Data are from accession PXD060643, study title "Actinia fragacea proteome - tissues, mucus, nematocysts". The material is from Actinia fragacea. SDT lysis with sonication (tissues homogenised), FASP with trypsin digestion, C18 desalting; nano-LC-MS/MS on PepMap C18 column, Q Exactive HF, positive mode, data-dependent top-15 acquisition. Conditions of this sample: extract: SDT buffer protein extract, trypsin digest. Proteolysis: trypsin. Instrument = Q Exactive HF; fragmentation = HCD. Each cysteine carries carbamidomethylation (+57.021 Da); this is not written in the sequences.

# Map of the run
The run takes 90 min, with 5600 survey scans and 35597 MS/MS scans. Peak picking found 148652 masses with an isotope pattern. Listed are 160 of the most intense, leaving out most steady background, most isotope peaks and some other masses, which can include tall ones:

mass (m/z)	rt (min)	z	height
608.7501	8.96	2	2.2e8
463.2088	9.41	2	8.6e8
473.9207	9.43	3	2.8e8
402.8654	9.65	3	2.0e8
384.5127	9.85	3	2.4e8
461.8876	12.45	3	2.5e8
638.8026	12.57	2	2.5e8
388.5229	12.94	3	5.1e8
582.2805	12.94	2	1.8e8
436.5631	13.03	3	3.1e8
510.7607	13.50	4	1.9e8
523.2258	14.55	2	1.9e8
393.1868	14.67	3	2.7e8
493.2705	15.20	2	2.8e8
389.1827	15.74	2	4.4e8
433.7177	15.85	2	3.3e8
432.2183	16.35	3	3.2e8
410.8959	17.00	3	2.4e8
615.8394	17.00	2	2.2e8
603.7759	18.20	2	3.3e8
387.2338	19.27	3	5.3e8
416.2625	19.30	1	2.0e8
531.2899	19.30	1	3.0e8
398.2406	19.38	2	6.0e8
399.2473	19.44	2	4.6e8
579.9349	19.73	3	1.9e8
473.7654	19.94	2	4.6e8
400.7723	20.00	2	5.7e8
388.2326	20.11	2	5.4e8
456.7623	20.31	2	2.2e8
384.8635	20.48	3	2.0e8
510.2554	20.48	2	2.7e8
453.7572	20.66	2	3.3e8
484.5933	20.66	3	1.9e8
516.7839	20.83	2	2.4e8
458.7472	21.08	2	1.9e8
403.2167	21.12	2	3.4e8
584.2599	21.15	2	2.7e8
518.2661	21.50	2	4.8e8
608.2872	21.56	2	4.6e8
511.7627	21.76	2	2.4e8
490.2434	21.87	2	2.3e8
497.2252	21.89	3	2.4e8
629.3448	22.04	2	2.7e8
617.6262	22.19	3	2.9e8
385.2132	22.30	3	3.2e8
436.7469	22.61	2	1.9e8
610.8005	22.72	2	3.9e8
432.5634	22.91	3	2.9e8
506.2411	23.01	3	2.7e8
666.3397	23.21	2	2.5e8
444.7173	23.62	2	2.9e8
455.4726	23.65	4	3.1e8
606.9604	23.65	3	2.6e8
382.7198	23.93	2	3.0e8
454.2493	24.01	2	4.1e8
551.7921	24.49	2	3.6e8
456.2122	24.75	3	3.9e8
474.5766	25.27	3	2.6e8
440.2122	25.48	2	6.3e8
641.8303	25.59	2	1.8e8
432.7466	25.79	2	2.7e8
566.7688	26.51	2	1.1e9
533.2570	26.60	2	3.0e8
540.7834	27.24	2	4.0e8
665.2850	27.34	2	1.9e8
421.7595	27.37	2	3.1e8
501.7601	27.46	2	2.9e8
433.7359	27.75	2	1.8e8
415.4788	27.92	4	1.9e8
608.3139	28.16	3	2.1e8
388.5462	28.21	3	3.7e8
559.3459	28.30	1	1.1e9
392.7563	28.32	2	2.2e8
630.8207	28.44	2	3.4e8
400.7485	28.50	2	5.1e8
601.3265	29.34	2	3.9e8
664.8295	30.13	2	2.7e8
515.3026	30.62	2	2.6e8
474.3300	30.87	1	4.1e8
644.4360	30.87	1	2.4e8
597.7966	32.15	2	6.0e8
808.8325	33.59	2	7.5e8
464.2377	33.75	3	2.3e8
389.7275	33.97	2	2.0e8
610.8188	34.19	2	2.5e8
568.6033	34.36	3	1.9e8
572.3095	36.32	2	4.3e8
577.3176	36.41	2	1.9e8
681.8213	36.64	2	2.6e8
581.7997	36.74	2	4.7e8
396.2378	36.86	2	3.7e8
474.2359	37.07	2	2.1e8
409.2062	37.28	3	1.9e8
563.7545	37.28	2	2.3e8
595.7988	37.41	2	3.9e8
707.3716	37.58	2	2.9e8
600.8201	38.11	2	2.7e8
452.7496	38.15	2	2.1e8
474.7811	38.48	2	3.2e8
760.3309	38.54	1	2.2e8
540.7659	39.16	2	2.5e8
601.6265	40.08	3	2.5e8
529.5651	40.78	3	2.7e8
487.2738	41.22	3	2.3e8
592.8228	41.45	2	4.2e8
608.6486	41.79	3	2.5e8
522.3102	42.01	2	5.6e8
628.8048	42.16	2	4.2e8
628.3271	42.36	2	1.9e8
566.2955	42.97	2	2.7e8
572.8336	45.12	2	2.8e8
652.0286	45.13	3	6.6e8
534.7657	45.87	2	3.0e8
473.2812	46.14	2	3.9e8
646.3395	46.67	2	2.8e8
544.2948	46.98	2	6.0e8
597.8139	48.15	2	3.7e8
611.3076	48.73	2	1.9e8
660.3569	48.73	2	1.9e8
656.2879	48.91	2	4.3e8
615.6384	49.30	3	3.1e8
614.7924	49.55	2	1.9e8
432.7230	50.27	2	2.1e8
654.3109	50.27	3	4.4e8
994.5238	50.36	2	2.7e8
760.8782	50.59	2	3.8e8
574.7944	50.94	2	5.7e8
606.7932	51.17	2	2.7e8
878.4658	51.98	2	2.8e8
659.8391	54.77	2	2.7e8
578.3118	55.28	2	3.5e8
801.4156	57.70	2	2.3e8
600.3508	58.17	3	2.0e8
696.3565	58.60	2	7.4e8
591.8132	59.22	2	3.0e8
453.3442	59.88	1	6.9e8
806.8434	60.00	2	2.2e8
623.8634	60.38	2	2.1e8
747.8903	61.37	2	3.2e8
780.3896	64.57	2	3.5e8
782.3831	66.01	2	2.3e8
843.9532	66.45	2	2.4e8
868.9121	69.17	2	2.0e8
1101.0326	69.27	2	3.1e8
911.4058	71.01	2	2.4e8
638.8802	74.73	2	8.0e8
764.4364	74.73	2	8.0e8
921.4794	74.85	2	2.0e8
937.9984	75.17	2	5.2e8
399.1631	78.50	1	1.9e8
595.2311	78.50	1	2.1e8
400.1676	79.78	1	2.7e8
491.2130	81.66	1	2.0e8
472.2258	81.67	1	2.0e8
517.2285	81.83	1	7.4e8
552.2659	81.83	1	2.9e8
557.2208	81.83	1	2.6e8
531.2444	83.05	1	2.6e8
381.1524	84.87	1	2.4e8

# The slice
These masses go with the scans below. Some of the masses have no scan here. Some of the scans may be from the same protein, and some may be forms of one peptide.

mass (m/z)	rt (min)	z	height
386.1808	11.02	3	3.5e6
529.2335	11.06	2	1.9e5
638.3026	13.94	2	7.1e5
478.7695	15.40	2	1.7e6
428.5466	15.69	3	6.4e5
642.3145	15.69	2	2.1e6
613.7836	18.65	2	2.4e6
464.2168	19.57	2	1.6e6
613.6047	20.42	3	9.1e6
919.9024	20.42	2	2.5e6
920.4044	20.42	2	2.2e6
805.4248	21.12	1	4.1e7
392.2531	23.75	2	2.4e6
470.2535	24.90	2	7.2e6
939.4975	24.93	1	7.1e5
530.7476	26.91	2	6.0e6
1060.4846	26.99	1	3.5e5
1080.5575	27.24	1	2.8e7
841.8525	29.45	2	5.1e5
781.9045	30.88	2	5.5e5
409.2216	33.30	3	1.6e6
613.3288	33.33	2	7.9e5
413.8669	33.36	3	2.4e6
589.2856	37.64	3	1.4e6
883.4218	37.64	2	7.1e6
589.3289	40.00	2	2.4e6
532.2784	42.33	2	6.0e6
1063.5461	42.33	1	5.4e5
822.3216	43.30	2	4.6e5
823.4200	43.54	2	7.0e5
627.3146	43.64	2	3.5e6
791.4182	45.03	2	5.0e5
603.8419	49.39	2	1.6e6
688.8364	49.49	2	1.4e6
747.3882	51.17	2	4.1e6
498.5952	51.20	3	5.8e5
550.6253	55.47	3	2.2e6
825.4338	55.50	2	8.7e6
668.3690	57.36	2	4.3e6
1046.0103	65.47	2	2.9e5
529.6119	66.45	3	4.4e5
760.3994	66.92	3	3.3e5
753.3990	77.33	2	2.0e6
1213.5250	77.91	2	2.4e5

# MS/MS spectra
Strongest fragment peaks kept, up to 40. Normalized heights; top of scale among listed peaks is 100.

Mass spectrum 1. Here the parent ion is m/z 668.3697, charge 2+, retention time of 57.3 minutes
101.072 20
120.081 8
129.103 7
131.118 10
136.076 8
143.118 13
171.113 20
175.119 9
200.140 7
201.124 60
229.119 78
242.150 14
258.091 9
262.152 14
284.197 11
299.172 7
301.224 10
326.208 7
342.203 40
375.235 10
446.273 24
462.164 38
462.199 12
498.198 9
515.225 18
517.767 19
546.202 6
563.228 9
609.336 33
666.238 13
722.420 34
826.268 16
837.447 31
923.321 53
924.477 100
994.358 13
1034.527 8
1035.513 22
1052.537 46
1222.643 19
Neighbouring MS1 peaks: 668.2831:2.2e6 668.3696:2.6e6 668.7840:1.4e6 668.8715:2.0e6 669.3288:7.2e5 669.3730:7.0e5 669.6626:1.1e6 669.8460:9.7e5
Putative IDs:
- LGLQSDLYALSR (99%)
From: Aminopeptidase (LOC116307796, A0A6P8J852, Actinia tenebrosa)
Fragment ions: [(101.072, "imm Q"), (136.076, "imm Y"), (143.118, "a2"), (171.113, "b2"), (175.119, "y1"), (201.124, "internal LS"), (229.119, "internal DL"), (242.150, "internal LQ"), (262.152, "y2"), (284.197, "b3"), (299.172, "internal GLQ"), (375.235, "y3"), (446.273, "y4"), (517.767, "y9-18^2"), (609.336, "y5"), (722.420, "y6"), (837.447, "y7"), (924.477, "y8"), (1034.527, "y9-18"), (1035.513, "y9-17"), (1052.537, "y9"), (1222.643, "y11")]

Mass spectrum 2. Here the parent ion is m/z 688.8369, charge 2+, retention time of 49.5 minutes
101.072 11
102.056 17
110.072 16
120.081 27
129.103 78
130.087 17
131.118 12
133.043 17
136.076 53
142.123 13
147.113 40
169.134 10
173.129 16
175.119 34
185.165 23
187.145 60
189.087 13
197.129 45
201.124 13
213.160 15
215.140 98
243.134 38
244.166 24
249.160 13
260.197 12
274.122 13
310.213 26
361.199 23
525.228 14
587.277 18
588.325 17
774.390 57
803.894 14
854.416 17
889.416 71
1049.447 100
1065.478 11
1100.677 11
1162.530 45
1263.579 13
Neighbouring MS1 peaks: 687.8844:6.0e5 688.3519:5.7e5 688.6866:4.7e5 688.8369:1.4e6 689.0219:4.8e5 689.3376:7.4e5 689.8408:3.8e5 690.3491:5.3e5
Putative IDs:
- LTLCDGEQVWR (99%)
From: DNA repair protein XRCC4-like (LOC116293812, A0A6P8HX45, Actinia tenebrosa)
Fragment ions: [(101.072, "imm Q"), (102.056, "imm E"), (133.043, "imm C(cam)"), (175.119, "y1"), (187.145, "a2"), (197.129, "b2-18"), (215.140, "b2"), (274.122, "internal LC"), (310.213, "b3-18"), (361.199, "y2"), (525.228, "y8^2"), (588.325, "y4"), (774.390, "y6"), (889.416, "y7"), (1049.447, "y8"), (1162.530, "y9"), (1263.579, "y10")]

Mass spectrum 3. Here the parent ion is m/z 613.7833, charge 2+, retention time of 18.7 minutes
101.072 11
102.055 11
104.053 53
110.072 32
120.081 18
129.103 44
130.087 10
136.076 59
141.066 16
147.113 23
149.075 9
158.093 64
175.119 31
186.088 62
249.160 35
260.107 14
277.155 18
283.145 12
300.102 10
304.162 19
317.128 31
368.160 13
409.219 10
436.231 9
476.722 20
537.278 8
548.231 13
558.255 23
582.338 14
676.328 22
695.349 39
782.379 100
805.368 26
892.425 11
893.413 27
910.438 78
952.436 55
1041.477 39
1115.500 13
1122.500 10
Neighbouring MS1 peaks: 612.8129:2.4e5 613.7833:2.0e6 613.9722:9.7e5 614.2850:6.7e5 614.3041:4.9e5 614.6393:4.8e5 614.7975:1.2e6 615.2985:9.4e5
Putative IDs:
- NAMQSGTQSFR (99%)
From: NADH dehydrogenase [ubiquinone] iron-sulfur protein 4, mitochondrial (LOC116296806, A0A6P8I6V3, Actinia tenebrosa)
Fragment ions: [(101.072, "imm Q"), (104.053, "imm M"), (120.081, "imm F"), (158.093, "a2"), (175.119, "y1"), (186.088, "b2"), (260.107, "internal MQ"), (300.102, "b3-17"), (317.128, "b3"), (409.219, "y3"), (537.278, "y4"), (695.349, "y6"), (782.379, "y7"), (892.425, "y8-18"), (893.413, "y8-17"), (910.438, "y8"), (1041.477, "y9")]

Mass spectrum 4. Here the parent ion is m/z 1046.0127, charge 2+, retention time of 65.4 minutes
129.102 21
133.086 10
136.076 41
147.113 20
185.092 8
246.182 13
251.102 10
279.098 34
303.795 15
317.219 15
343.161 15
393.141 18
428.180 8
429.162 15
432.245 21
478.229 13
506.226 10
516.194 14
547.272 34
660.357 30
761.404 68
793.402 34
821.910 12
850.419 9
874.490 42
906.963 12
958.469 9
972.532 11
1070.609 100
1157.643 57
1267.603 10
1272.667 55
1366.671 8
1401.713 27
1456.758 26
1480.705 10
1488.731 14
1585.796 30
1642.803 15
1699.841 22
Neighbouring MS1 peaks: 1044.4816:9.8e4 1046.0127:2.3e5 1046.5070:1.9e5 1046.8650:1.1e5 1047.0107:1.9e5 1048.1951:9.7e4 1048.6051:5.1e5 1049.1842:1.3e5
Putative IDs:
- YDLGGPSEDSPVLTIDDAVK (99%)
From: A disintegrin and metalloproteinase with thrombospondin motifs 18-like (LOC116295494, A0A6P8HS17, Actinia tenebrosa)
Fragment ions: [(129.102, "y1-18"), (136.076, "imm Y"), (147.113, "y1"), (185.092, "internal PS"), (246.182, "y2"), (251.102, "a2"), (279.098, "b2"), (317.219, "y3"), (343.161, "internal DLGG"), (429.162, "internal PSED"), (432.245, "y4"), (478.229, "a5"), (506.226, "b5"), (516.194, "internal PSEDS"), (547.272, "y5"), (660.357, "y6"), (761.404, "y7"), (793.402, "y15^2"), (821.910, "y16^2"), (850.419, "y17^2"), (874.490, "y8"), (906.963, "y18^2"), (1070.609, "y10"), (1157.643, "y11"), (1272.667, "y12"), (1401.713, "y13"), (1488.731, "y14"), (1585.796, "y15"), (1699.841, "y17")]

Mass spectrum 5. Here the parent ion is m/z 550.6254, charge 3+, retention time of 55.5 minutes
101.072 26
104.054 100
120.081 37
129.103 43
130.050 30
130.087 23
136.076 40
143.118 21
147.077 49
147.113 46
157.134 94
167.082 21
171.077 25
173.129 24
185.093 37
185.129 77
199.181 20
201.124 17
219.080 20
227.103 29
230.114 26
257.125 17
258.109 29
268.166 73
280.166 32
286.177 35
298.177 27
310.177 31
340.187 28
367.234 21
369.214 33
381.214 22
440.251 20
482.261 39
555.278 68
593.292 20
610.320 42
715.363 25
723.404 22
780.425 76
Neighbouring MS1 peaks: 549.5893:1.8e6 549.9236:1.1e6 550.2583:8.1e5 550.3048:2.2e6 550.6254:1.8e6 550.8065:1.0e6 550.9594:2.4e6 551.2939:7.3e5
Putative IDs:
- IAPSIAADMGLQTAYK (99%)
From: A disintegrin and metalloproteinase with thrombospondin motifs 18-like (LOC116295494, A0A6P8HS17, Actinia tenebrosa)
Fragment ions: [(101.072, "imm Q"), (104.054, "imm M"), (129.103, "y1-18"), (130.087, "y1-17"), (136.076, "imm Y"), (147.077, "y2-17^2"), (147.113, "y1"), (157.134, "a2"), (167.082, "internal PS-18"), (173.129, "internal SI-28"), (185.093, "internal PS"), (185.129, "b2"), (201.124, "internal SI"), (230.114, "internal QT"), (258.109, "internal AAD"), (280.166, "internal PSI-18"), (298.177, "internal PSI"), (310.177, "y2"), (369.214, "b4"), (381.214, "y3"), (440.251, "internal PSIAA"), (482.261, "y4"), (555.278, "internal PSIAAD"), (593.292, "y5-17"), (610.320, "y5"), (723.404, "y6"), (780.425, "y7")]

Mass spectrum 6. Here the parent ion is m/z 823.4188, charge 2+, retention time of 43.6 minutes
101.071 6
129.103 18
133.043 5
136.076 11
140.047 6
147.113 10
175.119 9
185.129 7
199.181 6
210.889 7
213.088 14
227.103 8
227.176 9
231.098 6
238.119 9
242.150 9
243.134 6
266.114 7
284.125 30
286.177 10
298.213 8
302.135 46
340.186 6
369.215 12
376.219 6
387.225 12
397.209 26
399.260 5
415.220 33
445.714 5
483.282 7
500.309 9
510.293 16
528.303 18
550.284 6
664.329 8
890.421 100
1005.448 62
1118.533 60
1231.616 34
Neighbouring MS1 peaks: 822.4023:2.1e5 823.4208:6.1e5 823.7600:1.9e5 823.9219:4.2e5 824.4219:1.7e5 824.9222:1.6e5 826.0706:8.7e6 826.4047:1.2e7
Putative IDs:
- ETALLIDPENSSSAAK (99%)
From: Aminopeptidase (LOC116307796, A0A6P8J852, Actinia tenebrosa)
Fragment ions: [(129.103, "y1-18"), (147.113, "y1"), (185.129, "internal AL"), (199.181, "internal LL-28"), (213.088, "b2-18"), (227.103, "internal PE"), (227.176, "internal LL"), (231.098, "b2"), (284.125, "b3-18"), (286.177, "internal TAL"), (298.213, "internal ALL"), (302.135, "b3"), (376.219, "y4"), (387.225, "a4"), (397.209, "b4-18"), (399.260, "internal TALL"), (415.220, "b4"), (445.714, "y9^2"), (500.309, "a5"), (510.293, "b5-18"), (528.303, "b5"), (550.284, "y6"), (664.329, "y7"), (890.421, "y9"), (1005.448, "y10"), (1118.533, "y11"), (1231.616, "y12")]

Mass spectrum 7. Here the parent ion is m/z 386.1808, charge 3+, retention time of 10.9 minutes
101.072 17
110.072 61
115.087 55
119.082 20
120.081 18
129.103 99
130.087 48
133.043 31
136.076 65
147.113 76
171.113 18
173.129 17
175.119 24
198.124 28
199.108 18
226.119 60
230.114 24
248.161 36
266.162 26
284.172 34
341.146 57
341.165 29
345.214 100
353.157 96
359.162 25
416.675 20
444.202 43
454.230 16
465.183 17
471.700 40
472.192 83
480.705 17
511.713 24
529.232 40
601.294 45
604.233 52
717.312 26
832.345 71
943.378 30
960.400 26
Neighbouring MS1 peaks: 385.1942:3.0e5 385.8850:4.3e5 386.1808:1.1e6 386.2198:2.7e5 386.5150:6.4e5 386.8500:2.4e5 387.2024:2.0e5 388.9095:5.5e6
Putative IDs:
- VPQDLCCHK (99%)
From: Uncharacterized protein LOC116293623 (LOC116293623, A0A6P8HWA9, Actinia tenebrosa)
Fragment ions: [(101.072, "imm Q"), (110.072, "imm H"), (129.103, "y1-18"), (130.087, "y1-17"), (133.043, "imm C(cam)"), (147.113, "y1"), (198.124, "internal PQ-28"), (226.119, "internal PQ"), (266.162, "y2-18"), (284.172, "y2"), (341.146, "internal PQD"), (353.157, "y8^3"), (359.162, "y5^2"), (416.675, "y6^2"), (444.202, "y3"), (454.230, "internal PQDL"), (471.700, "y7-18^2"), (472.192, "y7-17^2"), (480.705, "y7^2"), (529.232, "y8^2"), (604.233, "y4"), (717.312, "y5"), (832.345, "y6"), (943.378, "y7-17"), (960.400, "y7")]

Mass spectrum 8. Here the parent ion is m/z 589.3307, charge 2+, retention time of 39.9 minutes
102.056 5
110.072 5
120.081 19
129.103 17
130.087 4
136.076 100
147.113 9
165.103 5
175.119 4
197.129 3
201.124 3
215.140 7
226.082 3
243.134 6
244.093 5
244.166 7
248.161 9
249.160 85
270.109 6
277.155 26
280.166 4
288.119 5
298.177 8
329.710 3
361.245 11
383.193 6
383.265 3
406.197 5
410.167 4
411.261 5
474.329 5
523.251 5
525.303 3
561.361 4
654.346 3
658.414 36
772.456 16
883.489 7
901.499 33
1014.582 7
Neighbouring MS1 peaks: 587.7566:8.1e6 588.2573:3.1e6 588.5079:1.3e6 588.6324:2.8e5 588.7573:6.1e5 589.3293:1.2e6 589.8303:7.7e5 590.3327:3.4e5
Putative IDs:
- YLENPSLLTK (99%)
From: Lamina-associated polypeptide 2-like isoform X1 (LOC116301086, A0A6P8IGT1, Actinia tenebrosa)
Fragment ions: [(102.056, "imm E"), (129.103, "y1-18"), (130.087, "y1-17"), (136.076, "imm Y"), (147.113, "y1"), (197.129, "internal LT-18"), (201.124, "internal SL"), (215.140, "internal LT"), (226.082, "internal EN-18"), (243.134, "internal LE"), (244.093, "internal EN"), (248.161, "y2"), (249.160, "a2"), (277.155, "b2"), (280.166, "internal PSL-18"), (298.177, "internal PSL"), (329.710, "y6^2"), (361.245, "y3"), (406.197, "b3"), (411.261, "internal PSLL"), (474.329, "y4"), (561.361, "y5"), (658.414, "y6"), (772.456, "y7"), (883.489, "y8-18"), (901.499, "y8"), (1014.582, "y9")]

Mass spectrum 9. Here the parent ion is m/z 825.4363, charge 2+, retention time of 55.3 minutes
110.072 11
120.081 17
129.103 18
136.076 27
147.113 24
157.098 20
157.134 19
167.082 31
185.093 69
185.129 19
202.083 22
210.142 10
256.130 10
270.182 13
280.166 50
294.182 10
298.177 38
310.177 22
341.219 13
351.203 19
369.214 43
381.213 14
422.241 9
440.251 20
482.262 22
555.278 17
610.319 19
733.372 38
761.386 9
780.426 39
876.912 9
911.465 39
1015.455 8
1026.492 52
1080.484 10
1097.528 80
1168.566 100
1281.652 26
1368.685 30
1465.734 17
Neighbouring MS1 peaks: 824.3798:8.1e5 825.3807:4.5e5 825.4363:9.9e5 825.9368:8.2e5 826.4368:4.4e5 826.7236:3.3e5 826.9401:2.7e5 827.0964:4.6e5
The same neutral mass as scan 5, in a different charge state and at about the same time. The peaks in common include scan 5's b2, b4, y1, y2, y3, y4, y5 and y7.
Putative IDs:
- IAPSIAADMGLQTAYK (99%)
From: A disintegrin and metalloproteinase with thrombospondin motifs 18-like (LOC116295494, A0A6P8HS17, Actinia tenebrosa)
Fragment ions: [(129.103, "y1-18"), (136.076, "imm Y"), (147.113, "y1"), (157.098, "internal PS-28"), (157.134, "a2"), (167.082, "internal PS-18"), (185.093, "internal PS"), (185.129, "b2"), (256.130, "internal APS"), (280.166, "internal PSI-18"), (298.177, "internal PSI"), (310.177, "y2"), (341.219, "a4"), (351.203, "b4-18"), (369.214, "b4"), (381.213, "y3"), (440.251, "internal PSIAA"), (482.262, "y4"), (555.278, "internal PSIAAD"), (610.319, "y5"), (733.372, "y14^2"), (780.426, "y7"), (911.465, "y8"), (1026.492, "y9"), (1097.528, "y10"), (1168.566, "y11"), (1281.652, "y12"), (1368.685, "y13"), (1465.734, "y14")]

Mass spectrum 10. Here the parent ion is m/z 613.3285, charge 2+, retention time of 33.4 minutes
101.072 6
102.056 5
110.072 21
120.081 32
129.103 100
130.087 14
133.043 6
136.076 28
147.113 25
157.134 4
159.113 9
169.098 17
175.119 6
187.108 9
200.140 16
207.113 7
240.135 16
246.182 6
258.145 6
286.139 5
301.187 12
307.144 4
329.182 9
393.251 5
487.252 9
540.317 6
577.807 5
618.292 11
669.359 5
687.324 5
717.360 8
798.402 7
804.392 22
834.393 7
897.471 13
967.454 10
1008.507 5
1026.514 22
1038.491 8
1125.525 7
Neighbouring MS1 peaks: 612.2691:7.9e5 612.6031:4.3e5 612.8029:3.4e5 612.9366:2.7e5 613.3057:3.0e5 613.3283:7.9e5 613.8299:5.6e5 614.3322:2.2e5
Putative IDs:
- AKEVEEFFVK (99%)
From: Aminopeptidase (LOC116307796, A0A6P8J852, Actinia tenebrosa)
Fragment ions: [(102.056, "imm E"), (120.081, "imm F"), (129.103, "y1-18"), (130.087, "y1-17"), (147.113, "y1"), (200.140, "b2"), (246.182, "y2"), (301.187, "a3"), (329.182, "b3"), (393.251, "y3"), (540.317, "y4"), (577.807, "y9^2"), (669.359, "y5"), (798.402, "y6"), (897.471, "y7"), (1008.507, "y8-18"), (1026.514, "y8")]

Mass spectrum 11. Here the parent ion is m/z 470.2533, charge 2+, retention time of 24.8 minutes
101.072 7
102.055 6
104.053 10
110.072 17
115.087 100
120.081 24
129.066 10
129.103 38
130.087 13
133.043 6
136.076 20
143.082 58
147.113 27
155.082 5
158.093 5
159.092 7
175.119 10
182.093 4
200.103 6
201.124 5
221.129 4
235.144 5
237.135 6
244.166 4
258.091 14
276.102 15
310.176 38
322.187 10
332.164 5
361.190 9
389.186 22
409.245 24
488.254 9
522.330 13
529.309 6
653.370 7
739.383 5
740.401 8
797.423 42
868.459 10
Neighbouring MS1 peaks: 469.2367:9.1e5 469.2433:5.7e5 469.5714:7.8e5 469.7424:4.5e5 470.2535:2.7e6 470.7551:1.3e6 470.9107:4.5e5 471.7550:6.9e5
Putative IDs:
- AAGSMIVYK (99%)
From: A disintegrin and metalloproteinase with thrombospondin motifs 18-like (LOC116295494, A0A6P8HS17, Actinia tenebrosa)
Fragment ions: [(101.072, "internal AG-28"), (104.053, "imm M"), (115.087, "a2"), (129.066, "internal AG"), (129.103, "y1-18"), (130.087, "y1-17"), (136.076, "imm Y"), (143.082, "b2"), (147.113, "y1"), (182.093, "b3-18"), (200.103, "b3"), (258.091, "internal GSM-18"), (276.102, "internal GSM"), (310.176, "y2"), (332.164, "internal SMI"), (389.186, "internal GSMI"), (409.245, "y3"), (522.330, "y4"), (653.370, "y5"), (740.401, "y6"), (797.423, "y7"), (868.459, "y8")]

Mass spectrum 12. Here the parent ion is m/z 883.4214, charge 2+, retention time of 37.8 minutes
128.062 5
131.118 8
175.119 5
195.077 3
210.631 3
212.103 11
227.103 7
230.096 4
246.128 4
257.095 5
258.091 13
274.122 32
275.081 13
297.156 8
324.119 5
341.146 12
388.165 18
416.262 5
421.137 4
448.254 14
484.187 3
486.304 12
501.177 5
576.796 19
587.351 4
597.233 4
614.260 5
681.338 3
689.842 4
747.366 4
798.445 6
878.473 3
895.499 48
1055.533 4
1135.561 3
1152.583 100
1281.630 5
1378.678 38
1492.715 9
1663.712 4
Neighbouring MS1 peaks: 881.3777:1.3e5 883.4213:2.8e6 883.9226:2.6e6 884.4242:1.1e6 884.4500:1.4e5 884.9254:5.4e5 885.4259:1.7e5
Putative IDs:
- ICNPEPCPPNTPTLR (99%)
From: A disintegrin and metalloproteinase with thrombospondin motifs 18-like (LOC116295494, A0A6P8HS17, Actinia tenebrosa)
Fragment ions: [(175.119, "y1"), (212.103, "internal NP"), (227.103, "internal PE"), (230.096, "internal PC-28"), (246.128, "a2"), (258.091, "internal PC"), (274.122, "b2"), (275.081, "internal CN"), (341.146, "internal NPE"), (388.165, "b3"), (448.254, "y8^2"), (484.187, "internal PEPC"), (486.304, "y4"), (501.177, "internal CNPE"), (576.796, "y10^2"), (587.351, "y5"), (597.233, "b5-17"), (614.260, "b5"), (689.842, "y12^2"), (798.445, "y7"), (878.473, "y8-17"), (895.499, "y8"), (1055.533, "y9"), (1135.561, "y10-17"), (1152.583, "y10"), (1281.630, "y11"), (1378.678, "y12"), (1492.715, "y13")]

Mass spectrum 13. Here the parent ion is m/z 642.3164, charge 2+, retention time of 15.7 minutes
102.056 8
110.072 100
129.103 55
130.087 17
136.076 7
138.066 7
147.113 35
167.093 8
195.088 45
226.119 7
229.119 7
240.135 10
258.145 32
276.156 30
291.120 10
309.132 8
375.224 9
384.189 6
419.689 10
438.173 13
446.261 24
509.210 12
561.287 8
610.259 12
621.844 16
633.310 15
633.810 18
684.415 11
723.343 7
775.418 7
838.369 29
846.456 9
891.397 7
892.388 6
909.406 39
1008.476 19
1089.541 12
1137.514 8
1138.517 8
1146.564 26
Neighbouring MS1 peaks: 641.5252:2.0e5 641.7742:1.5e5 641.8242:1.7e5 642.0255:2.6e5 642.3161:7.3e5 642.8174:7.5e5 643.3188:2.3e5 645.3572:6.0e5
Putative IDs:
- HGNEATLDAVEK (99%)
From: Aminopeptidase (LOC116307796, A0A6P8J852, Actinia tenebrosa)
Fragment ions: [(102.056, "imm E"), (110.072, "imm H"), (129.103, "y1-18"), (130.087, "y1-17"), (147.113, "y1"), (167.093, "a2"), (195.088, "b2"), (229.119, "internal LD"), (258.145, "y2-18"), (276.156, "y2"), (291.120, "b3-18"), (309.132, "b3"), (375.224, "y3"), (419.689, "b8^2"), (438.173, "b4"), (446.261, "y4"), (509.210, "b5"), (561.287, "y5"), (610.259, "b6"), (633.310, "p-18^2"), (633.810, "p-18^2 M+1"), (723.343, "b7"), (775.418, "y7"), (838.369, "b8"), (846.456, "y8"), (891.397, "b9-18"), (892.388, "b9-17"), (909.406, "b9"), (1008.476, "b10"), (1089.541, "y10"), (1137.514, "b11"), (1138.517, "b11 M+1"), (1146.564, "y11")]

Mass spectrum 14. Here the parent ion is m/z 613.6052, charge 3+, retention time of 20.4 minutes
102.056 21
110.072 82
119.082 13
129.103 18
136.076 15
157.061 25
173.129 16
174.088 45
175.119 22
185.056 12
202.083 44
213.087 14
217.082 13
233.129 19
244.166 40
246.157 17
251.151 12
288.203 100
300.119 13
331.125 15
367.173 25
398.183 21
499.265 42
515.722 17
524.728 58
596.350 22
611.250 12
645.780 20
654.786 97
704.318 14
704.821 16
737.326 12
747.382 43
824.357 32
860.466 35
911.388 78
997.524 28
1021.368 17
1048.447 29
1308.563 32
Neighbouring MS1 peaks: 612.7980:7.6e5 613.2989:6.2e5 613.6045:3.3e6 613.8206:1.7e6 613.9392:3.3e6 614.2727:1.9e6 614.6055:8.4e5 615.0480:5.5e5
Putative IDs:
- NSETVPYHSSSSCDLR (99%)
From: A disintegrin and metalloproteinase with thrombospondin motifs 18-like (LOC116295494, A0A6P8HS17, Actinia tenebrosa)
Fragment ions: [(102.056, "imm E"), (110.072, "imm H"), (136.076, "imm Y"), (174.088, "a2"), (175.119, "y1"), (185.056, "b2-17"), (202.083, "b2"), (217.082, "internal SE"), (288.203, "y2"), (331.125, "b3"), (398.183, "internal PYH"), (515.722, "y9-18^2"), (524.728, "y9^2"), (645.780, "y11-18^2"), (654.786, "y11^2"), (704.318, "y12^2"), (704.821, "y12^2 M+1"), (737.326, "y6"), (824.357, "y7"), (911.388, "y8"), (1048.447, "y9"), (1308.563, "y11")]

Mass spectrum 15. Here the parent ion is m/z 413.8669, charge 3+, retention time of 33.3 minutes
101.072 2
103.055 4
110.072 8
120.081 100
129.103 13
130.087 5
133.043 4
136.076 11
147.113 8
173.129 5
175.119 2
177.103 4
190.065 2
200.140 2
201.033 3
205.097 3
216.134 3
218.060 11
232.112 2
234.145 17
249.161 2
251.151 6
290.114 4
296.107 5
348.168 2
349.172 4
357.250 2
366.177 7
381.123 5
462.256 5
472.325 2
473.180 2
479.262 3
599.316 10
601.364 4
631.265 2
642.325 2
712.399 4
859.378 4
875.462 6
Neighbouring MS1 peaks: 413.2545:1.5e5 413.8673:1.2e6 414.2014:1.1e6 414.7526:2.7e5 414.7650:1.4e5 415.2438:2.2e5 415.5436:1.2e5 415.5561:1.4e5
Putative IDs:
- FGCYIHIDSK (99%)
From: Uncharacterized protein LOC116293623 (LOC116293623, A0A6P8HWA9, Actinia tenebrosa)
Fragment ions: [(110.072, "imm H"), (120.081, "imm F"), (129.103, "y1-18"), (130.087, "y1-17"), (133.043, "imm C(cam)"), (136.076, "imm Y"), (147.113, "y1"), (177.103, "a2"), (190.065, "internal GC-28"), (205.097, "b2"), (216.134, "y2-18"), (218.060, "internal GC"), (234.145, "y2"), (251.151, "internal IH"), (349.172, "y3"), (366.177, "internal HID"), (381.123, "internal GCY"), (462.256, "y4"), (479.262, "internal IHID"), (599.316, "y5"), (712.399, "y6"), (875.462, "y7")]

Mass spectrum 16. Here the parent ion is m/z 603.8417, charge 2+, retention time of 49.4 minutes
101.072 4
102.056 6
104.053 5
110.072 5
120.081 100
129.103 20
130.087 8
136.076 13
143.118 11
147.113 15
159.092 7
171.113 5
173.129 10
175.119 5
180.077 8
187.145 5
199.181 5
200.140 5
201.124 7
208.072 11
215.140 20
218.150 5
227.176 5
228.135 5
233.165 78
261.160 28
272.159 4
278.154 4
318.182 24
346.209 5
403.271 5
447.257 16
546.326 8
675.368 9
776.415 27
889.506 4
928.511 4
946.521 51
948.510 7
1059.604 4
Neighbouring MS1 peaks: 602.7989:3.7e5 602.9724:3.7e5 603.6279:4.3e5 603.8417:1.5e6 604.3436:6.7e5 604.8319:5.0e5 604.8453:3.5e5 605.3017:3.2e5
Putative IDs:
- FLGLTEVTQAK (99%)
From: PTB domain-containing engulfment adapter protein 1-like (LOC116295483, A0A6P8HV28, Actinia tenebrosa)
Fragment ions: [(101.072, "imm Q"), (102.056, "imm E"), (120.081, "imm F"), (129.103, "y1-18"), (130.087, "y1-17"), (143.118, "internal LG-28"), (147.113, "y1"), (171.113, "internal LG"), (187.145, "internal LT-28"), (200.140, "y2-18"), (201.124, "y2-17"), (215.140, "internal LT"), (218.150, "y2"), (233.165, "a2"), (261.160, "b2"), (272.159, "internal GLT"), (318.182, "b3"), (346.209, "y3"), (447.257, "y4"), (546.326, "y5"), (675.368, "y6"), (776.415, "y7"), (889.506, "y8"), (928.511, "y9-18"), (946.521, "y9"), (1059.604, "y10")]

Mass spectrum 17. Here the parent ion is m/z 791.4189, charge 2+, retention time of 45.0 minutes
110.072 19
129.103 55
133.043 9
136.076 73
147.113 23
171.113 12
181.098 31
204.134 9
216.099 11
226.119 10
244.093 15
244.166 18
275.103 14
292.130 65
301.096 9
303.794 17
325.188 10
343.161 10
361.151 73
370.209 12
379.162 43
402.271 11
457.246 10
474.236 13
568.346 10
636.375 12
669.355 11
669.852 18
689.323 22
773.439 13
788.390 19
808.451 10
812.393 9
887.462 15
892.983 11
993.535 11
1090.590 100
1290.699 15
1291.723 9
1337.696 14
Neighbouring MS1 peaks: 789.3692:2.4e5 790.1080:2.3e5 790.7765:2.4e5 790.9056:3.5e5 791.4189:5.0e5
Putative IDs:
- YQSLPGQATAYVVGK (99%)
From: Uncharacterized protein LOC116297157 (LOC116297157, A0A6P8HXU3, Actinia tenebrosa)
Fragment ions: [(129.103, "y1-18"), (136.076, "imm Y"), (147.113, "y1"), (204.134, "y2"), (216.099, "internal QS"), (275.103, "b2-17"), (292.130, "b2"), (361.151, "b3-18"), (379.162, "b3"), (402.271, "y4"), (474.236, "b4-18"), (636.375, "y6"), (808.451, "y8"), (993.535, "y10"), (1090.590, "y11"), (1290.699, "y13")]

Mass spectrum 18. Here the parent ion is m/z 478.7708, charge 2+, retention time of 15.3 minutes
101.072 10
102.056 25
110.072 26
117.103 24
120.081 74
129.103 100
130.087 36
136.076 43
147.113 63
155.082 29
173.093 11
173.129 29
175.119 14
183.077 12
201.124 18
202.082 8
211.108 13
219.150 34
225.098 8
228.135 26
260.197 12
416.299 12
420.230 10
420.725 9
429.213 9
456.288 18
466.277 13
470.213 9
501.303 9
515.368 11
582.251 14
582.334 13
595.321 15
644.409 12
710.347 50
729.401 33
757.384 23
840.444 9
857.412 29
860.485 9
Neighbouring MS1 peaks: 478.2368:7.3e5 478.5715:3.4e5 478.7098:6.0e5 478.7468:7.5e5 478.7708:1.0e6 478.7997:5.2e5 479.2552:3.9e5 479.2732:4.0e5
Putative IDs:
- VQFANHLK (95%)
From: PTB domain-containing engulfment adapter protein 1-like (LOC116295483, A0A6P8HV28, Actinia tenebrosa)
Fragment ions: [(101.072, "imm Q"), (110.072, "imm H"), (120.081, "imm F"), (129.103, "y1-18"), (130.087, "y1-17"), (147.113, "y1"), (211.108, "b2-17"), (228.135, "b2"), (260.197, "y2"), (420.725, "y7-17^2"), (429.213, "b4-17"), (470.213, "internal FANH"), (582.334, "y5"), (729.401, "y6"), (840.444, "y7-17")]
Looks chimeric with: EANEESEEVLRK/3 at m/z 478.24, with y3 416.299, y4 515.368, y5 644.409, y7 860.485

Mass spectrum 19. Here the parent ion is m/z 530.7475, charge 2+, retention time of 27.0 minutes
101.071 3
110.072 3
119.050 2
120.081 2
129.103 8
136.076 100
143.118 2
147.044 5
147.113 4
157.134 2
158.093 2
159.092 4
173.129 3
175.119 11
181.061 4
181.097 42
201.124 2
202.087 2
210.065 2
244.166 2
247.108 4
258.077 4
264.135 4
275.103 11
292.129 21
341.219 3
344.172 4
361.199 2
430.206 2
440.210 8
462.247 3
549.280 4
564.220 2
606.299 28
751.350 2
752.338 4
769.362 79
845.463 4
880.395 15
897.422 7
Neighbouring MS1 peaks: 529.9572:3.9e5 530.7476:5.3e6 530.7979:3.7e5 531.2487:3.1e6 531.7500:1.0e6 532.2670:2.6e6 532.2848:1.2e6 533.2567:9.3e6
Putative IDs:
- YQYGSTWR (99%)
From: A disintegrin and metalloproteinase with thrombospondin motifs 18-like (LOC116295494, A0A6P8HS17, Actinia tenebrosa)
Fragment ions: [(101.071, "imm Q"), (136.076, "imm Y"), (158.093, "y1-17"), (159.092, "imm W"), (175.119, "y1"), (264.135, "a2"), (275.103, "b2-17"), (292.129, "b2"), (344.172, "y2-17"), (361.199, "y2"), (440.210, "y7-18^2"), (462.247, "y3"), (549.280, "y4"), (606.299, "y5"), (751.350, "y6-18"), (752.338, "y6-17"), (769.362, "y6"), (880.395, "y7-17"), (897.422, "y7")]

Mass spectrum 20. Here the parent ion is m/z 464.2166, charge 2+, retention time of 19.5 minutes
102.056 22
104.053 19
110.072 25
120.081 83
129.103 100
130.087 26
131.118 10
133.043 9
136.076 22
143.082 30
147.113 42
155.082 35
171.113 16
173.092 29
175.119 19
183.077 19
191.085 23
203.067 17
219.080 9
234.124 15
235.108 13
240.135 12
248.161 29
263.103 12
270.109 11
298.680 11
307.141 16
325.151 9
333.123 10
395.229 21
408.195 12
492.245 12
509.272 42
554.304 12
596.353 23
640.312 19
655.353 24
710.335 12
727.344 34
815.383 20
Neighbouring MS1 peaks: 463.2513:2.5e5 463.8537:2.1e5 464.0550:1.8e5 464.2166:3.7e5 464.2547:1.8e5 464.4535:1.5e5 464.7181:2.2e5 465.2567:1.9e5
Putative IDs:
- EASMNFTK (99%)
From: Sorting nexin-5-like (LOC116303291, A0A6P8IP58, Actinia tenebrosa)
Fragment ions: [(102.056, "a1"), (104.053, "imm M"), (120.081, "imm F"), (129.103, "y1-18"), (130.087, "y1-17"), (147.113, "y1"), (173.092, "a2"), (183.077, "b2-18"), (191.085, "internal SM-28"), (219.080, "internal SM"), (248.161, "y2"), (270.109, "b3-18"), (333.123, "internal SMN"), (395.229, "y3"), (492.245, "y4-17"), (509.272, "y4"), (640.312, "y5"), (727.344, "y6")]

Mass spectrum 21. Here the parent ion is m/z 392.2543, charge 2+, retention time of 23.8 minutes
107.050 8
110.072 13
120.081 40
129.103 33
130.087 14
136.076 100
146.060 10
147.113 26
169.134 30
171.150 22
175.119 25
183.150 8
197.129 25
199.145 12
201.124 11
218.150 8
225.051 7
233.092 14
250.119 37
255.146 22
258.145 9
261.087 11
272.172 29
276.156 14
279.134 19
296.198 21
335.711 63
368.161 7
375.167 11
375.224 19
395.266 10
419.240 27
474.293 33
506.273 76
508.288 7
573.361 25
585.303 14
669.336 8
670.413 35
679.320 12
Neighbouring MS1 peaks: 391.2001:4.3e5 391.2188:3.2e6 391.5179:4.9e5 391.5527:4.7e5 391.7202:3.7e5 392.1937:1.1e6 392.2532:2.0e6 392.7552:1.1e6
Putative IDs:
- IPVVVEK (98%)
From: Gamma-aminobutyric acid receptor-associated protein-like 2 (LOC116286733, A0A6P8H9M3, Actinia tenebrosa)
Fragment ions: [(129.103, "y1-18"), (130.087, "y1-17"), (147.113, "y1"), (183.150, "a2"), (258.145, "y2-18"), (276.156, "y2"), (296.198, "internal PVV"), (335.711, "y6^2"), (375.224, "y3"), (395.266, "internal PVVV"), (474.293, "y4"), (573.361, "y5"), (670.413, "y6")]

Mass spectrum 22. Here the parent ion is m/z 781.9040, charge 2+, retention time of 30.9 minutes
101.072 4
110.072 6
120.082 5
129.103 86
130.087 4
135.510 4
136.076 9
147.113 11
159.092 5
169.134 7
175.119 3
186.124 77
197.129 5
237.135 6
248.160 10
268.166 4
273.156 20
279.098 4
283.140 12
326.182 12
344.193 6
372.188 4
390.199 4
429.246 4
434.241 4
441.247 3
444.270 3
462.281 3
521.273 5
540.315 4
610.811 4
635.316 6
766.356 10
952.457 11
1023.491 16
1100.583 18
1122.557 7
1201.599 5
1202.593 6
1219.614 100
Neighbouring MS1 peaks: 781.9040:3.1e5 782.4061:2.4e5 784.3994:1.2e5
Putative IDs:
- ASGKPVASVMNSWTK (99%)
From: Aminopeptidase (LOC116307796, A0A6P8J852, Actinia tenebrosa)
Fragment ions: [(129.103, "y1-18"), (130.087, "y1-17"), (147.113, "y1"), (159.092, "imm W"), (169.134, "internal PV-28"), (186.124, "internal GK"), (197.129, "internal PV"), (248.160, "y2"), (268.166, "internal PVA"), (273.156, "internal SGK"), (326.182, "b4-18"), (344.193, "b4"), (434.241, "y3"), (441.247, "b5"), (521.273, "y4"), (540.315, "b6"), (635.316, "y5"), (766.356, "y6"), (952.457, "y8"), (1023.491, "y9"), (1122.557, "y10"), (1201.599, "y11-18"), (1202.593, "y11-17"), (1219.614, "y11")]

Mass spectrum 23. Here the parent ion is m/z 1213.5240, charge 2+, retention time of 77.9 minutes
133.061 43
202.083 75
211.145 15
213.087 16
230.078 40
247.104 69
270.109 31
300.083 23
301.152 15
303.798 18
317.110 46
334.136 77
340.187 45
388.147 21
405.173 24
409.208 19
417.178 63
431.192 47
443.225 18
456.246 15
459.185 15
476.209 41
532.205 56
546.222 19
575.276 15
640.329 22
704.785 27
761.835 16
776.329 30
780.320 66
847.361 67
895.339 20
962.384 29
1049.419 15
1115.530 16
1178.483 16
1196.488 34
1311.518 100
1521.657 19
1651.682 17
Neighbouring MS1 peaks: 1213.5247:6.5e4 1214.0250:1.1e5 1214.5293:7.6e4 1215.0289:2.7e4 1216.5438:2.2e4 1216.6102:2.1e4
Putative IDs:
- DPGFDPFADSFDPLESNVAASNN (99%)
From: PTB domain-containing engulfment adapter protein 1-like (LOC116295483, A0A6P8HV28, Actinia tenebrosa)
Fragment ions: [(133.061, "y1"), (202.083, "internal SN"), (211.145, "internal PL"), (213.087, "b2"), (230.078, "y2-17"), (247.104, "y2"), (270.109, "b3"), (301.152, "internal SNV"), (317.110, "y3-17"), (334.136, "y3"), (340.187, "internal PLE"), (388.147, "y4-17"), (405.173, "y4"), (417.178, "b4"), (431.192, "internal DPFA"), (459.185, "y5-17"), (476.209, "y5"), (532.205, "b5"), (575.276, "y6"), (640.329, "internal PLESNV"), (776.329, "b7"), (847.361, "b8"), (962.384, "b9"), (1049.419, "b10"), (1115.530, "y11"), (1178.483, "b11-18"), (1196.488, "b11"), (1311.518, "b12"), (1521.657, "b14")]

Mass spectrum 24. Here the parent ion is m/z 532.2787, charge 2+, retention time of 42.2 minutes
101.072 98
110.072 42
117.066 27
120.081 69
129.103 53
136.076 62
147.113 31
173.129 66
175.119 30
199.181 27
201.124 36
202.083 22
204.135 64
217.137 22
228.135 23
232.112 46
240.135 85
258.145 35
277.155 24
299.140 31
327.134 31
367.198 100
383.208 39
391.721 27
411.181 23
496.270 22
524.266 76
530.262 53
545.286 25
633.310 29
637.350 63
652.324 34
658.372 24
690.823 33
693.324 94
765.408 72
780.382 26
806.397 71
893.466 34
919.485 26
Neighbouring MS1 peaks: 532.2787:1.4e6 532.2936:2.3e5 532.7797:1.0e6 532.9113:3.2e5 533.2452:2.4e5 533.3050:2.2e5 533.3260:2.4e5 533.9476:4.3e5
Putative IDs:
- GSLLYYYGK (99%)
From: A disintegrin and metalloproteinase with thrombospondin motifs 18-like (LOC116295494, A0A6P8HS17, Actinia tenebrosa)
Fragment ions: [(117.066, "a2"), (129.103, "y1-18"), (136.076, "imm Y"), (147.113, "y1"), (204.135, "y2"), (240.135, "b3-18"), (258.145, "b3"), (367.198, "y3"), (530.262, "y4"), (693.324, "y5")]

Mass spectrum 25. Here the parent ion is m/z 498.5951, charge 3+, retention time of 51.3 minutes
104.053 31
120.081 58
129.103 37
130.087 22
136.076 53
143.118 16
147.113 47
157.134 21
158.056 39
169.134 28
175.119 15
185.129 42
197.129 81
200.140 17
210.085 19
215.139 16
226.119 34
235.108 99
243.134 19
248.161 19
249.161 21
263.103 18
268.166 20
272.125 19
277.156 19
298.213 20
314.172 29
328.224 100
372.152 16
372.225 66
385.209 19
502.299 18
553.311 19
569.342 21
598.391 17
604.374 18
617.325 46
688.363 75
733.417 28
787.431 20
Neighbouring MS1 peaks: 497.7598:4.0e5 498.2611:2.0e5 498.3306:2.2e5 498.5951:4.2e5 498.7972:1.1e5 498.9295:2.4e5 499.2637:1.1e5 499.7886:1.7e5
Putative IDs:
- YLELGMVADQQVK (99%)
From: A disintegrin and metalloproteinase with thrombospondin motifs 18-like (LOC116295494, A0A6P8HS17, Actinia tenebrosa)
Fragment ions: [(104.053, "imm M"), (129.103, "y1-18"), (130.087, "y1-17"), (136.076, "imm Y"), (147.113, "y1"), (249.161, "a2"), (277.156, "b2"), (372.152, "internal DQQ"), (502.299, "y4"), (617.325, "y5"), (688.363, "y6"), (787.431, "y7")]

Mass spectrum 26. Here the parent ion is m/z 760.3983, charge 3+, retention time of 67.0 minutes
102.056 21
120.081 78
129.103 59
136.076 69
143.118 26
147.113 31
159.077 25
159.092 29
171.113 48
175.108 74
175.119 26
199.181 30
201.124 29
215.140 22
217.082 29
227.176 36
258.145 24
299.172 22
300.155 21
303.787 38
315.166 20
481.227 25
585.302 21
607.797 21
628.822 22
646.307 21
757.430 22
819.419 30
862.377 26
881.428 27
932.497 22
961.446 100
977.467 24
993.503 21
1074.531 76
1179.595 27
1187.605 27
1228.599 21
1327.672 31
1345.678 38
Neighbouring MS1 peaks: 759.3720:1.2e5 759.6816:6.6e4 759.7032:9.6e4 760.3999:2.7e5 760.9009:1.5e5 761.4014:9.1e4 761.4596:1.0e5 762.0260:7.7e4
Putative IDs: unknown

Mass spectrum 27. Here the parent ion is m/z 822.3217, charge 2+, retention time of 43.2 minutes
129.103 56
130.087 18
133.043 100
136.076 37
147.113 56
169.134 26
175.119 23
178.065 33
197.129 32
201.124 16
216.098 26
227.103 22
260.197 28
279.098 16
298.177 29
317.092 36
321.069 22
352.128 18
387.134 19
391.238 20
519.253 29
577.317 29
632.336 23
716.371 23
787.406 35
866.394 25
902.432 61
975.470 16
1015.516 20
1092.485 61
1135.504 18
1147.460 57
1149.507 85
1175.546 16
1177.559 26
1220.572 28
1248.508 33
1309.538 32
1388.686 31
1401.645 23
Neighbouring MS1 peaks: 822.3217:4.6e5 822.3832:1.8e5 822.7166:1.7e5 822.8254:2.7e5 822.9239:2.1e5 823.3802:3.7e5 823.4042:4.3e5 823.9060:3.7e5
Putative IDs:
- SSCCGPECEWMIK (99%)
From: Uncharacterized protein LOC116304236 (LOC116304236, A0A6P8ISD3, Actinia tenebrosa)
Fragment ions: [(129.103, "y1-18"), (130.087, "y1-17"), (133.043, "imm C(cam)"), (147.113, "y1"), (260.197, "y2"), (317.092, "b3-18"), (387.134, "internal PEC"), (391.238, "y3"), (577.317, "y4"), (866.394, "y6"), (1092.485, "y8"), (1149.507, "y9"), (1309.538, "y10")]

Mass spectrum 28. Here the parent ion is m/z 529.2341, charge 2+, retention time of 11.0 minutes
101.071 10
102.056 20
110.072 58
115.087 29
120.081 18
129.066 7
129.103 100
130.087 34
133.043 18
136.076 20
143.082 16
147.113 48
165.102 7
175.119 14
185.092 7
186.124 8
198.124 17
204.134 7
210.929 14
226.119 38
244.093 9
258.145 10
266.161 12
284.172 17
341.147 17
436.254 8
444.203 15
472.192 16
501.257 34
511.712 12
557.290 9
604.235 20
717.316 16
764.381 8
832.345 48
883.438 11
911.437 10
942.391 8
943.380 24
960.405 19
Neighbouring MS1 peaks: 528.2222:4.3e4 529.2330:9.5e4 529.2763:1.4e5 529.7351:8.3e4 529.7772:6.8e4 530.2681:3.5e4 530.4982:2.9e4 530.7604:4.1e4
Against scan 7, this peptide measures about 99.07 Da lighter. Recurring here: that scan's y1, y2, y3, y4, y5, y6 and y7.
Putative IDs:
- PQDLCCHK (99%)
From: Uncharacterized protein LOC116293623 (LOC116293623, A0A6P8HWA9, Actinia tenebrosa)
Fragment ions: [(101.071, "imm Q"), (110.072, "imm H"), (129.103, "y1-18"), (130.087, "y1-17"), (133.043, "imm C(cam)"), (147.113, "y1"), (198.124, "a2"), (226.119, "b2"), (244.093, "internal QD"), (266.161, "y2-18"), (284.172, "y2"), (341.147, "b3"), (444.203, "y3"), (472.192, "y7-17^2"), (604.235, "y4"), (717.316, "y5"), (832.345, "y6"), (942.391, "y7-18"), (943.380, "y7-17"), (960.405, "y7")]

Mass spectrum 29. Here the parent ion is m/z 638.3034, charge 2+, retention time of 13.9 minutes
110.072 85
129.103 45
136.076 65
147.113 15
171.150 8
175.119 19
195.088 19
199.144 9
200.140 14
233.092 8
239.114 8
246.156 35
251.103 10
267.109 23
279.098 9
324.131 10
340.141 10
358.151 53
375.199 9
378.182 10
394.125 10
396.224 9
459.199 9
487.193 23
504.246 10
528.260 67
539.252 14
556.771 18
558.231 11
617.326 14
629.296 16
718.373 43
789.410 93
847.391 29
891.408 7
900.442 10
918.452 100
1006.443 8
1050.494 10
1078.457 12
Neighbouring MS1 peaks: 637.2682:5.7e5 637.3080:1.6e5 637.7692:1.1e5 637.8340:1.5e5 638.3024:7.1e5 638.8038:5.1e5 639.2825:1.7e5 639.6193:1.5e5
Putative IDs:
- YGHEATVE(me)EAR (75%)
- something else (25%)
From: Aminopeptidase (LOC116307796, A0A6P8J852, Actinia tenebrosa), if the peptide is right
Fragment ions: [(110.072, "imm H"), (136.076, "imm Y"), (175.119, "y1"), (195.088, "internal GH"), (239.114, "internal HE-28"), (246.156, "y2"), (267.109, "internal HE"), (324.131, "internal GHE"), (340.141, "b3-18"), (358.151, "b3"), (375.199, "y3"), (459.199, "a4"), (487.193, "b4"), (528.260, "y9^2"), (556.771, "y10^2"), (558.231, "b5"), (617.326, "y5"), (629.296, "p-18^2"), (718.373, "y6"), (789.410, "y7"), (900.442, "y8-18"), (918.452, "y8")]

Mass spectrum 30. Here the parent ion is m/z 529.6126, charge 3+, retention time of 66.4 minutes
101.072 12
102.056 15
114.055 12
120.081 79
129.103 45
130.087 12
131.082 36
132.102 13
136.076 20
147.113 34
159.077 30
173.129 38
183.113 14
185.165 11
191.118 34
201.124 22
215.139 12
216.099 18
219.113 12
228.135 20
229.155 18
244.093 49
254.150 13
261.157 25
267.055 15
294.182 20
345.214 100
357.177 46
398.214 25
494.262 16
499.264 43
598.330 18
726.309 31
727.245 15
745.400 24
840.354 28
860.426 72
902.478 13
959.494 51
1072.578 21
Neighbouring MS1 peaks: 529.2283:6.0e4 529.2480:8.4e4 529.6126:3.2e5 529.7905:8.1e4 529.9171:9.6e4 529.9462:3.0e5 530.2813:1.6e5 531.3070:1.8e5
Putative IDs:
- ASLNELVDFVTHNK (99%)
From: Serine/threonine protein phosphatase 2A regulatory subunit (LOC116300572, A0A6P8I9N9, Actinia tenebrosa)
Fragment ions: [(102.056, "imm E"), (120.081, "imm F"), (129.103, "y1-18"), (130.087, "y1-17"), (131.082, "y2^2"), (147.113, "y1"), (159.077, "b2"), (173.129, "internal SL-28"), (183.113, "internal SL-18"), (201.124, "internal SL"), (216.099, "internal NE-28"), (228.135, "internal LN"), (244.093, "internal NE"), (254.150, "b3-18"), (261.157, "y2"), (357.177, "internal LNE"), (398.214, "y3"), (499.264, "y4"), (598.330, "y5"), (745.400, "y6"), (860.426, "y7"), (959.494, "y8"), (1072.578, "y9")]

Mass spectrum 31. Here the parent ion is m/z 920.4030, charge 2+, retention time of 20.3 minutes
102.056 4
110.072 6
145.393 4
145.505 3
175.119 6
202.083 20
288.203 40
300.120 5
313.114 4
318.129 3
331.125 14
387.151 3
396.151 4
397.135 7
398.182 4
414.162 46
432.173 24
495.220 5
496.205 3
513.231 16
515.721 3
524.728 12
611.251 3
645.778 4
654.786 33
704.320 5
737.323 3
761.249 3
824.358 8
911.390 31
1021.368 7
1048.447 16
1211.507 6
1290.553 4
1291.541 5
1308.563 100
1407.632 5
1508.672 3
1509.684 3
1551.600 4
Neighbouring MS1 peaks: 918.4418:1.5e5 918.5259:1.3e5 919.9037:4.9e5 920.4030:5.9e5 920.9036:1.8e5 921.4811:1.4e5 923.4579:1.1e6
Putative IDs:
- NSETVPYHSSSSCDLR picked at isotope +1 (99%)
From: A disintegrin and metalloproteinase with thrombospondin motifs 18-like (LOC116295494, A0A6P8HS17, Actinia tenebrosa)
Fragment ions: [(102.056, "imm E"), (110.072, "imm H"), (175.119, "y1"), (202.083, "b2"), (288.203, "y2"), (300.120, "internal SET-18"), (313.114, "b3-18"), (318.129, "internal SET"), (331.125, "b3"), (398.182, "internal PYH"), (414.162, "b4-18"), (432.173, "b4"), (513.231, "b5-18"), (515.721, "y9-18^2"), (524.728, "y9^2"), (645.778, "y11-18^2"), (654.786, "y11^2"), (704.320, "y12^2"), (737.323, "y6"), (824.358, "y7"), (911.390, "y8"), (1048.447, "y9"), (1211.507, "y10"), (1290.553, "y11-18"), (1291.541, "y11-17"), (1308.563, "y11"), (1407.632, "y12"), (1508.672, "y13"), (1509.684, "y13 M+1"), (1551.600, "b14")]

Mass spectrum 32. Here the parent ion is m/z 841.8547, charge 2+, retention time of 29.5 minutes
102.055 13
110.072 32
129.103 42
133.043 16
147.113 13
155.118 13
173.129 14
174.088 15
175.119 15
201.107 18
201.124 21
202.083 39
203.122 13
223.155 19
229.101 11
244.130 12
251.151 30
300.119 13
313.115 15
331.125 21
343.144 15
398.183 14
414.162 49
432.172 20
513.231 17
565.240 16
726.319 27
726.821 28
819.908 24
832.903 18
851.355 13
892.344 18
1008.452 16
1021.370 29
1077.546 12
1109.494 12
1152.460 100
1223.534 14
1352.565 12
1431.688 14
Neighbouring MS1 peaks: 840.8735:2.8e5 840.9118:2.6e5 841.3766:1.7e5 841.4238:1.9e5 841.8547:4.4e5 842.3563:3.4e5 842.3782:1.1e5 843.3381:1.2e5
Compared with scan 14, this peptide measures about 156.10 Da lighter. Shared peaks include scan 14's b2 and b3. Moved by the same mass: scan 14's y9 to 892.344 (y8 here), y11 to 1152.460 (y10 here).
Putative IDs:
- NSETVPYHSSSSCDL (90%)
From: A disintegrin and metalloproteinase with thrombospondin motifs 18-like (LOC116295494, A0A6P8HS17, Actinia tenebrosa)
Fragment ions: [(102.055, "imm E"), (110.072, "imm H"), (133.043, "imm C(cam)"), (174.088, "a2"), (202.083, "b2"), (313.115, "b3-18"), (331.125, "b3"), (398.183, "internal PYH"), (414.162, "b4-18"), (432.172, "b4"), (513.231, "b5-18"), (892.344, "y8"), (1152.460, "y10"), (1352.565, "y12")]

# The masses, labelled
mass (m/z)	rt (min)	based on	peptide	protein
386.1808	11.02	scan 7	VPQDLCCHK	Uncharacterized protein LOC116293623 (A0A6P8HWA9)
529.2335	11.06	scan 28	PQDLCCHK	Uncharacterized protein LOC116293623 (A0A6P8HWA9)
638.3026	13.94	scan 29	YGHEATVE(me)EAR (uncertain)	Aminopeptidase (A0A6P8J852), if the peptide is right
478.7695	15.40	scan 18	VQFANHLK	PTB domain-containing engulfment adapter protein 1-like (A0A6P8HV28)
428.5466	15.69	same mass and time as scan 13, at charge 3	HGNEATLDAVEK	Aminopeptidase (A0A6P8J852)
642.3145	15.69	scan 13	HGNEATLDAVEK	Aminopeptidase (A0A6P8J852)
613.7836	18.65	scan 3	NAMQSGTQSFR	NADH dehydrogenase [ubiquinone] iron-sulfur protein 4, mitochondrial (A0A6P8I6V3)
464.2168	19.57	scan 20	EASMNFTK	Sorting nexin-5-like (A0A6P8IP58)
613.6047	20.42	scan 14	NSETVPYHSSSSCDLR	A disintegrin and metalloproteinase with thrombospondin motifs 18-like (A0A6P8HS17)
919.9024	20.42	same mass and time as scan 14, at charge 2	NSETVPYHSSSSCDLR	A disintegrin and metalloproteinase with thrombospondin motifs 18-like (A0A6P8HS17)
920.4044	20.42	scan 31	NSETVPYHSSSSCDLR picked at isotope +1	A disintegrin and metalloproteinase with thrombospondin motifs 18-like (A0A6P8HS17)
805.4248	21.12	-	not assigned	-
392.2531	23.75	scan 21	IPVVVEK	Gamma-aminobutyric acid receptor-associated protein-like 2 (A0A6P8H9M3)
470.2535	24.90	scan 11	AAGSMIVYK	A disintegrin and metalloproteinase with thrombospondin motifs 18-like (A0A6P8HS17)
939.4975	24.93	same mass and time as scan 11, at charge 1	AAGSMIVYK	A disintegrin and metalloproteinase with thrombospondin motifs 18-like (A0A6P8HS17)
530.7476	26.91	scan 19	YQYGSTWR	A disintegrin and metalloproteinase with thrombospondin motifs 18-like (A0A6P8HS17)
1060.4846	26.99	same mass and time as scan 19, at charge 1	YQYGSTWR	A disintegrin and metalloproteinase with thrombospondin motifs 18-like (A0A6P8HS17)
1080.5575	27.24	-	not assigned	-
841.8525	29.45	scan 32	NSETVPYHSSSSCDL	A disintegrin and metalloproteinase with thrombospondin motifs 18-like (A0A6P8HS17)
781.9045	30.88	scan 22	ASGKPVASVMNSWTK	Aminopeptidase (A0A6P8J852)
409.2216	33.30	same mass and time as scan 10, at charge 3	AKEVEEFFVK	Aminopeptidase (A0A6P8J852)
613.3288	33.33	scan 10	AKEVEEFFVK	Aminopeptidase (A0A6P8J852)
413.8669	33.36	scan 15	FGCYIHIDSK	Uncharacterized protein LOC116293623 (A0A6P8HWA9)
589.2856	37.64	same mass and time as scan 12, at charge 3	ICNPEPCPPNTPTLR	A disintegrin and metalloproteinase with thrombospondin motifs 18-like (A0A6P8HS17)
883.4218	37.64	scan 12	ICNPEPCPPNTPTLR	A disintegrin and metalloproteinase with thrombospondin motifs 18-like (A0A6P8HS17)
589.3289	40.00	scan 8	YLENPSLLTK	Lamina-associated polypeptide 2-like isoform X1 (A0A6P8IGT1)
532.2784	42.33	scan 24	GSLLYYYGK	A disintegrin and metalloproteinase with thrombospondin motifs 18-like (A0A6P8HS17)
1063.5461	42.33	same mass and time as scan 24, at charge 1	GSLLYYYGK	A disintegrin and metalloproteinase with thrombospondin motifs 18-like (A0A6P8HS17)
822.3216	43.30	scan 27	SSCCGPECEWMIK	Uncharacterized protein LOC116304236 (A0A6P8ISD3)
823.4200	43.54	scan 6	ETALLIDPENSSSAAK	Aminopeptidase (A0A6P8J852)
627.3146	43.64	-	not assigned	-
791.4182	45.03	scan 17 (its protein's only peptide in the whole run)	YQSLPGQATAYVVGK	Uncharacterized protein LOC116297157 (A0A6P8HXU3) (rests on one peptide)
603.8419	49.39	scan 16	FLGLTEVTQAK	PTB domain-containing engulfment adapter protein 1-like (A0A6P8HV28)
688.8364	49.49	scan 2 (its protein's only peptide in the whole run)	LTLCDGEQVWR	DNA repair protein XRCC4-like (A0A6P8HX45) (rests on one peptide)
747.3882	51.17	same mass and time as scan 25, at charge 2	YLELGMVADQQVK	A disintegrin and metalloproteinase with thrombospondin motifs 18-like (A0A6P8HS17)
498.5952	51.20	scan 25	YLELGMVADQQVK	A disintegrin and metalloproteinase with thrombospondin motifs 18-like (A0A6P8HS17)
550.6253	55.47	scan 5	IAPSIAADMGLQTAYK	A disintegrin and metalloproteinase with thrombospondin motifs 18-like (A0A6P8HS17)
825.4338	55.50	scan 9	IAPSIAADMGLQTAYK	A disintegrin and metalloproteinase with thrombospondin motifs 18-like (A0A6P8HS17)
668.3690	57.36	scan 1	LGLQSDLYALSR	Aminopeptidase (A0A6P8J852)
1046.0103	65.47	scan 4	YDLGGPSEDSPVLTIDDAVK	A disintegrin and metalloproteinase with thrombospondin motifs 18-like (A0A6P8HS17)
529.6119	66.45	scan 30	ASLNELVDFVTHNK	Serine/threonine protein phosphatase 2A regulatory subunit (A0A6P8I9N9)
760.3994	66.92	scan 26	not assigned	-
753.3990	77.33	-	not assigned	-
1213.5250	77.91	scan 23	DPGFDPFADSFDPLESNVAASNN	PTB domain-containing engulfment adapter protein 1-like (A0A6P8HV28)

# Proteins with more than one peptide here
- Scans 1, 6, 10, 13 and 22: 5 peptides of Aminopeptidase (LOC116307796, A0A6P8J852, Actinia tenebrosa). These scans cover residues 326-341, 483-497, 613-624, 751-762 and 861-870 of its 910 residues. Scan 29 may belong here too.
- Scans 4, 5, 9, 11, 12, 14, 19, 24, 25, 31 and 32: 9 peptides of A disintegrin and metalloproteinase with thrombospondin motifs 18-like (LOC116295494, A0A6P8HS17, Actinia tenebrosa). These scans cover residues 194-213, 242-254, 366-381, 471-478, 582-596, 604-619, 623-631 and 747-755 of its 1188 residues.
- Scans 7, 15 and 28: 3 peptides of Uncharacterized protein LOC116293623 (LOC116293623, A0A6P8HWA9, Actinia tenebrosa). These scans cover residues 118-127 and 141-149 of its 223 residues.
- Scans 16, 18 and 23: 3 peptides of PTB domain-containing engulfment adapter protein 1-like (LOC116295483, A0A6P8HV28, Actinia tenebrosa). These scans cover residues 38-48, 60-67 and 458-480 of its 503 residues.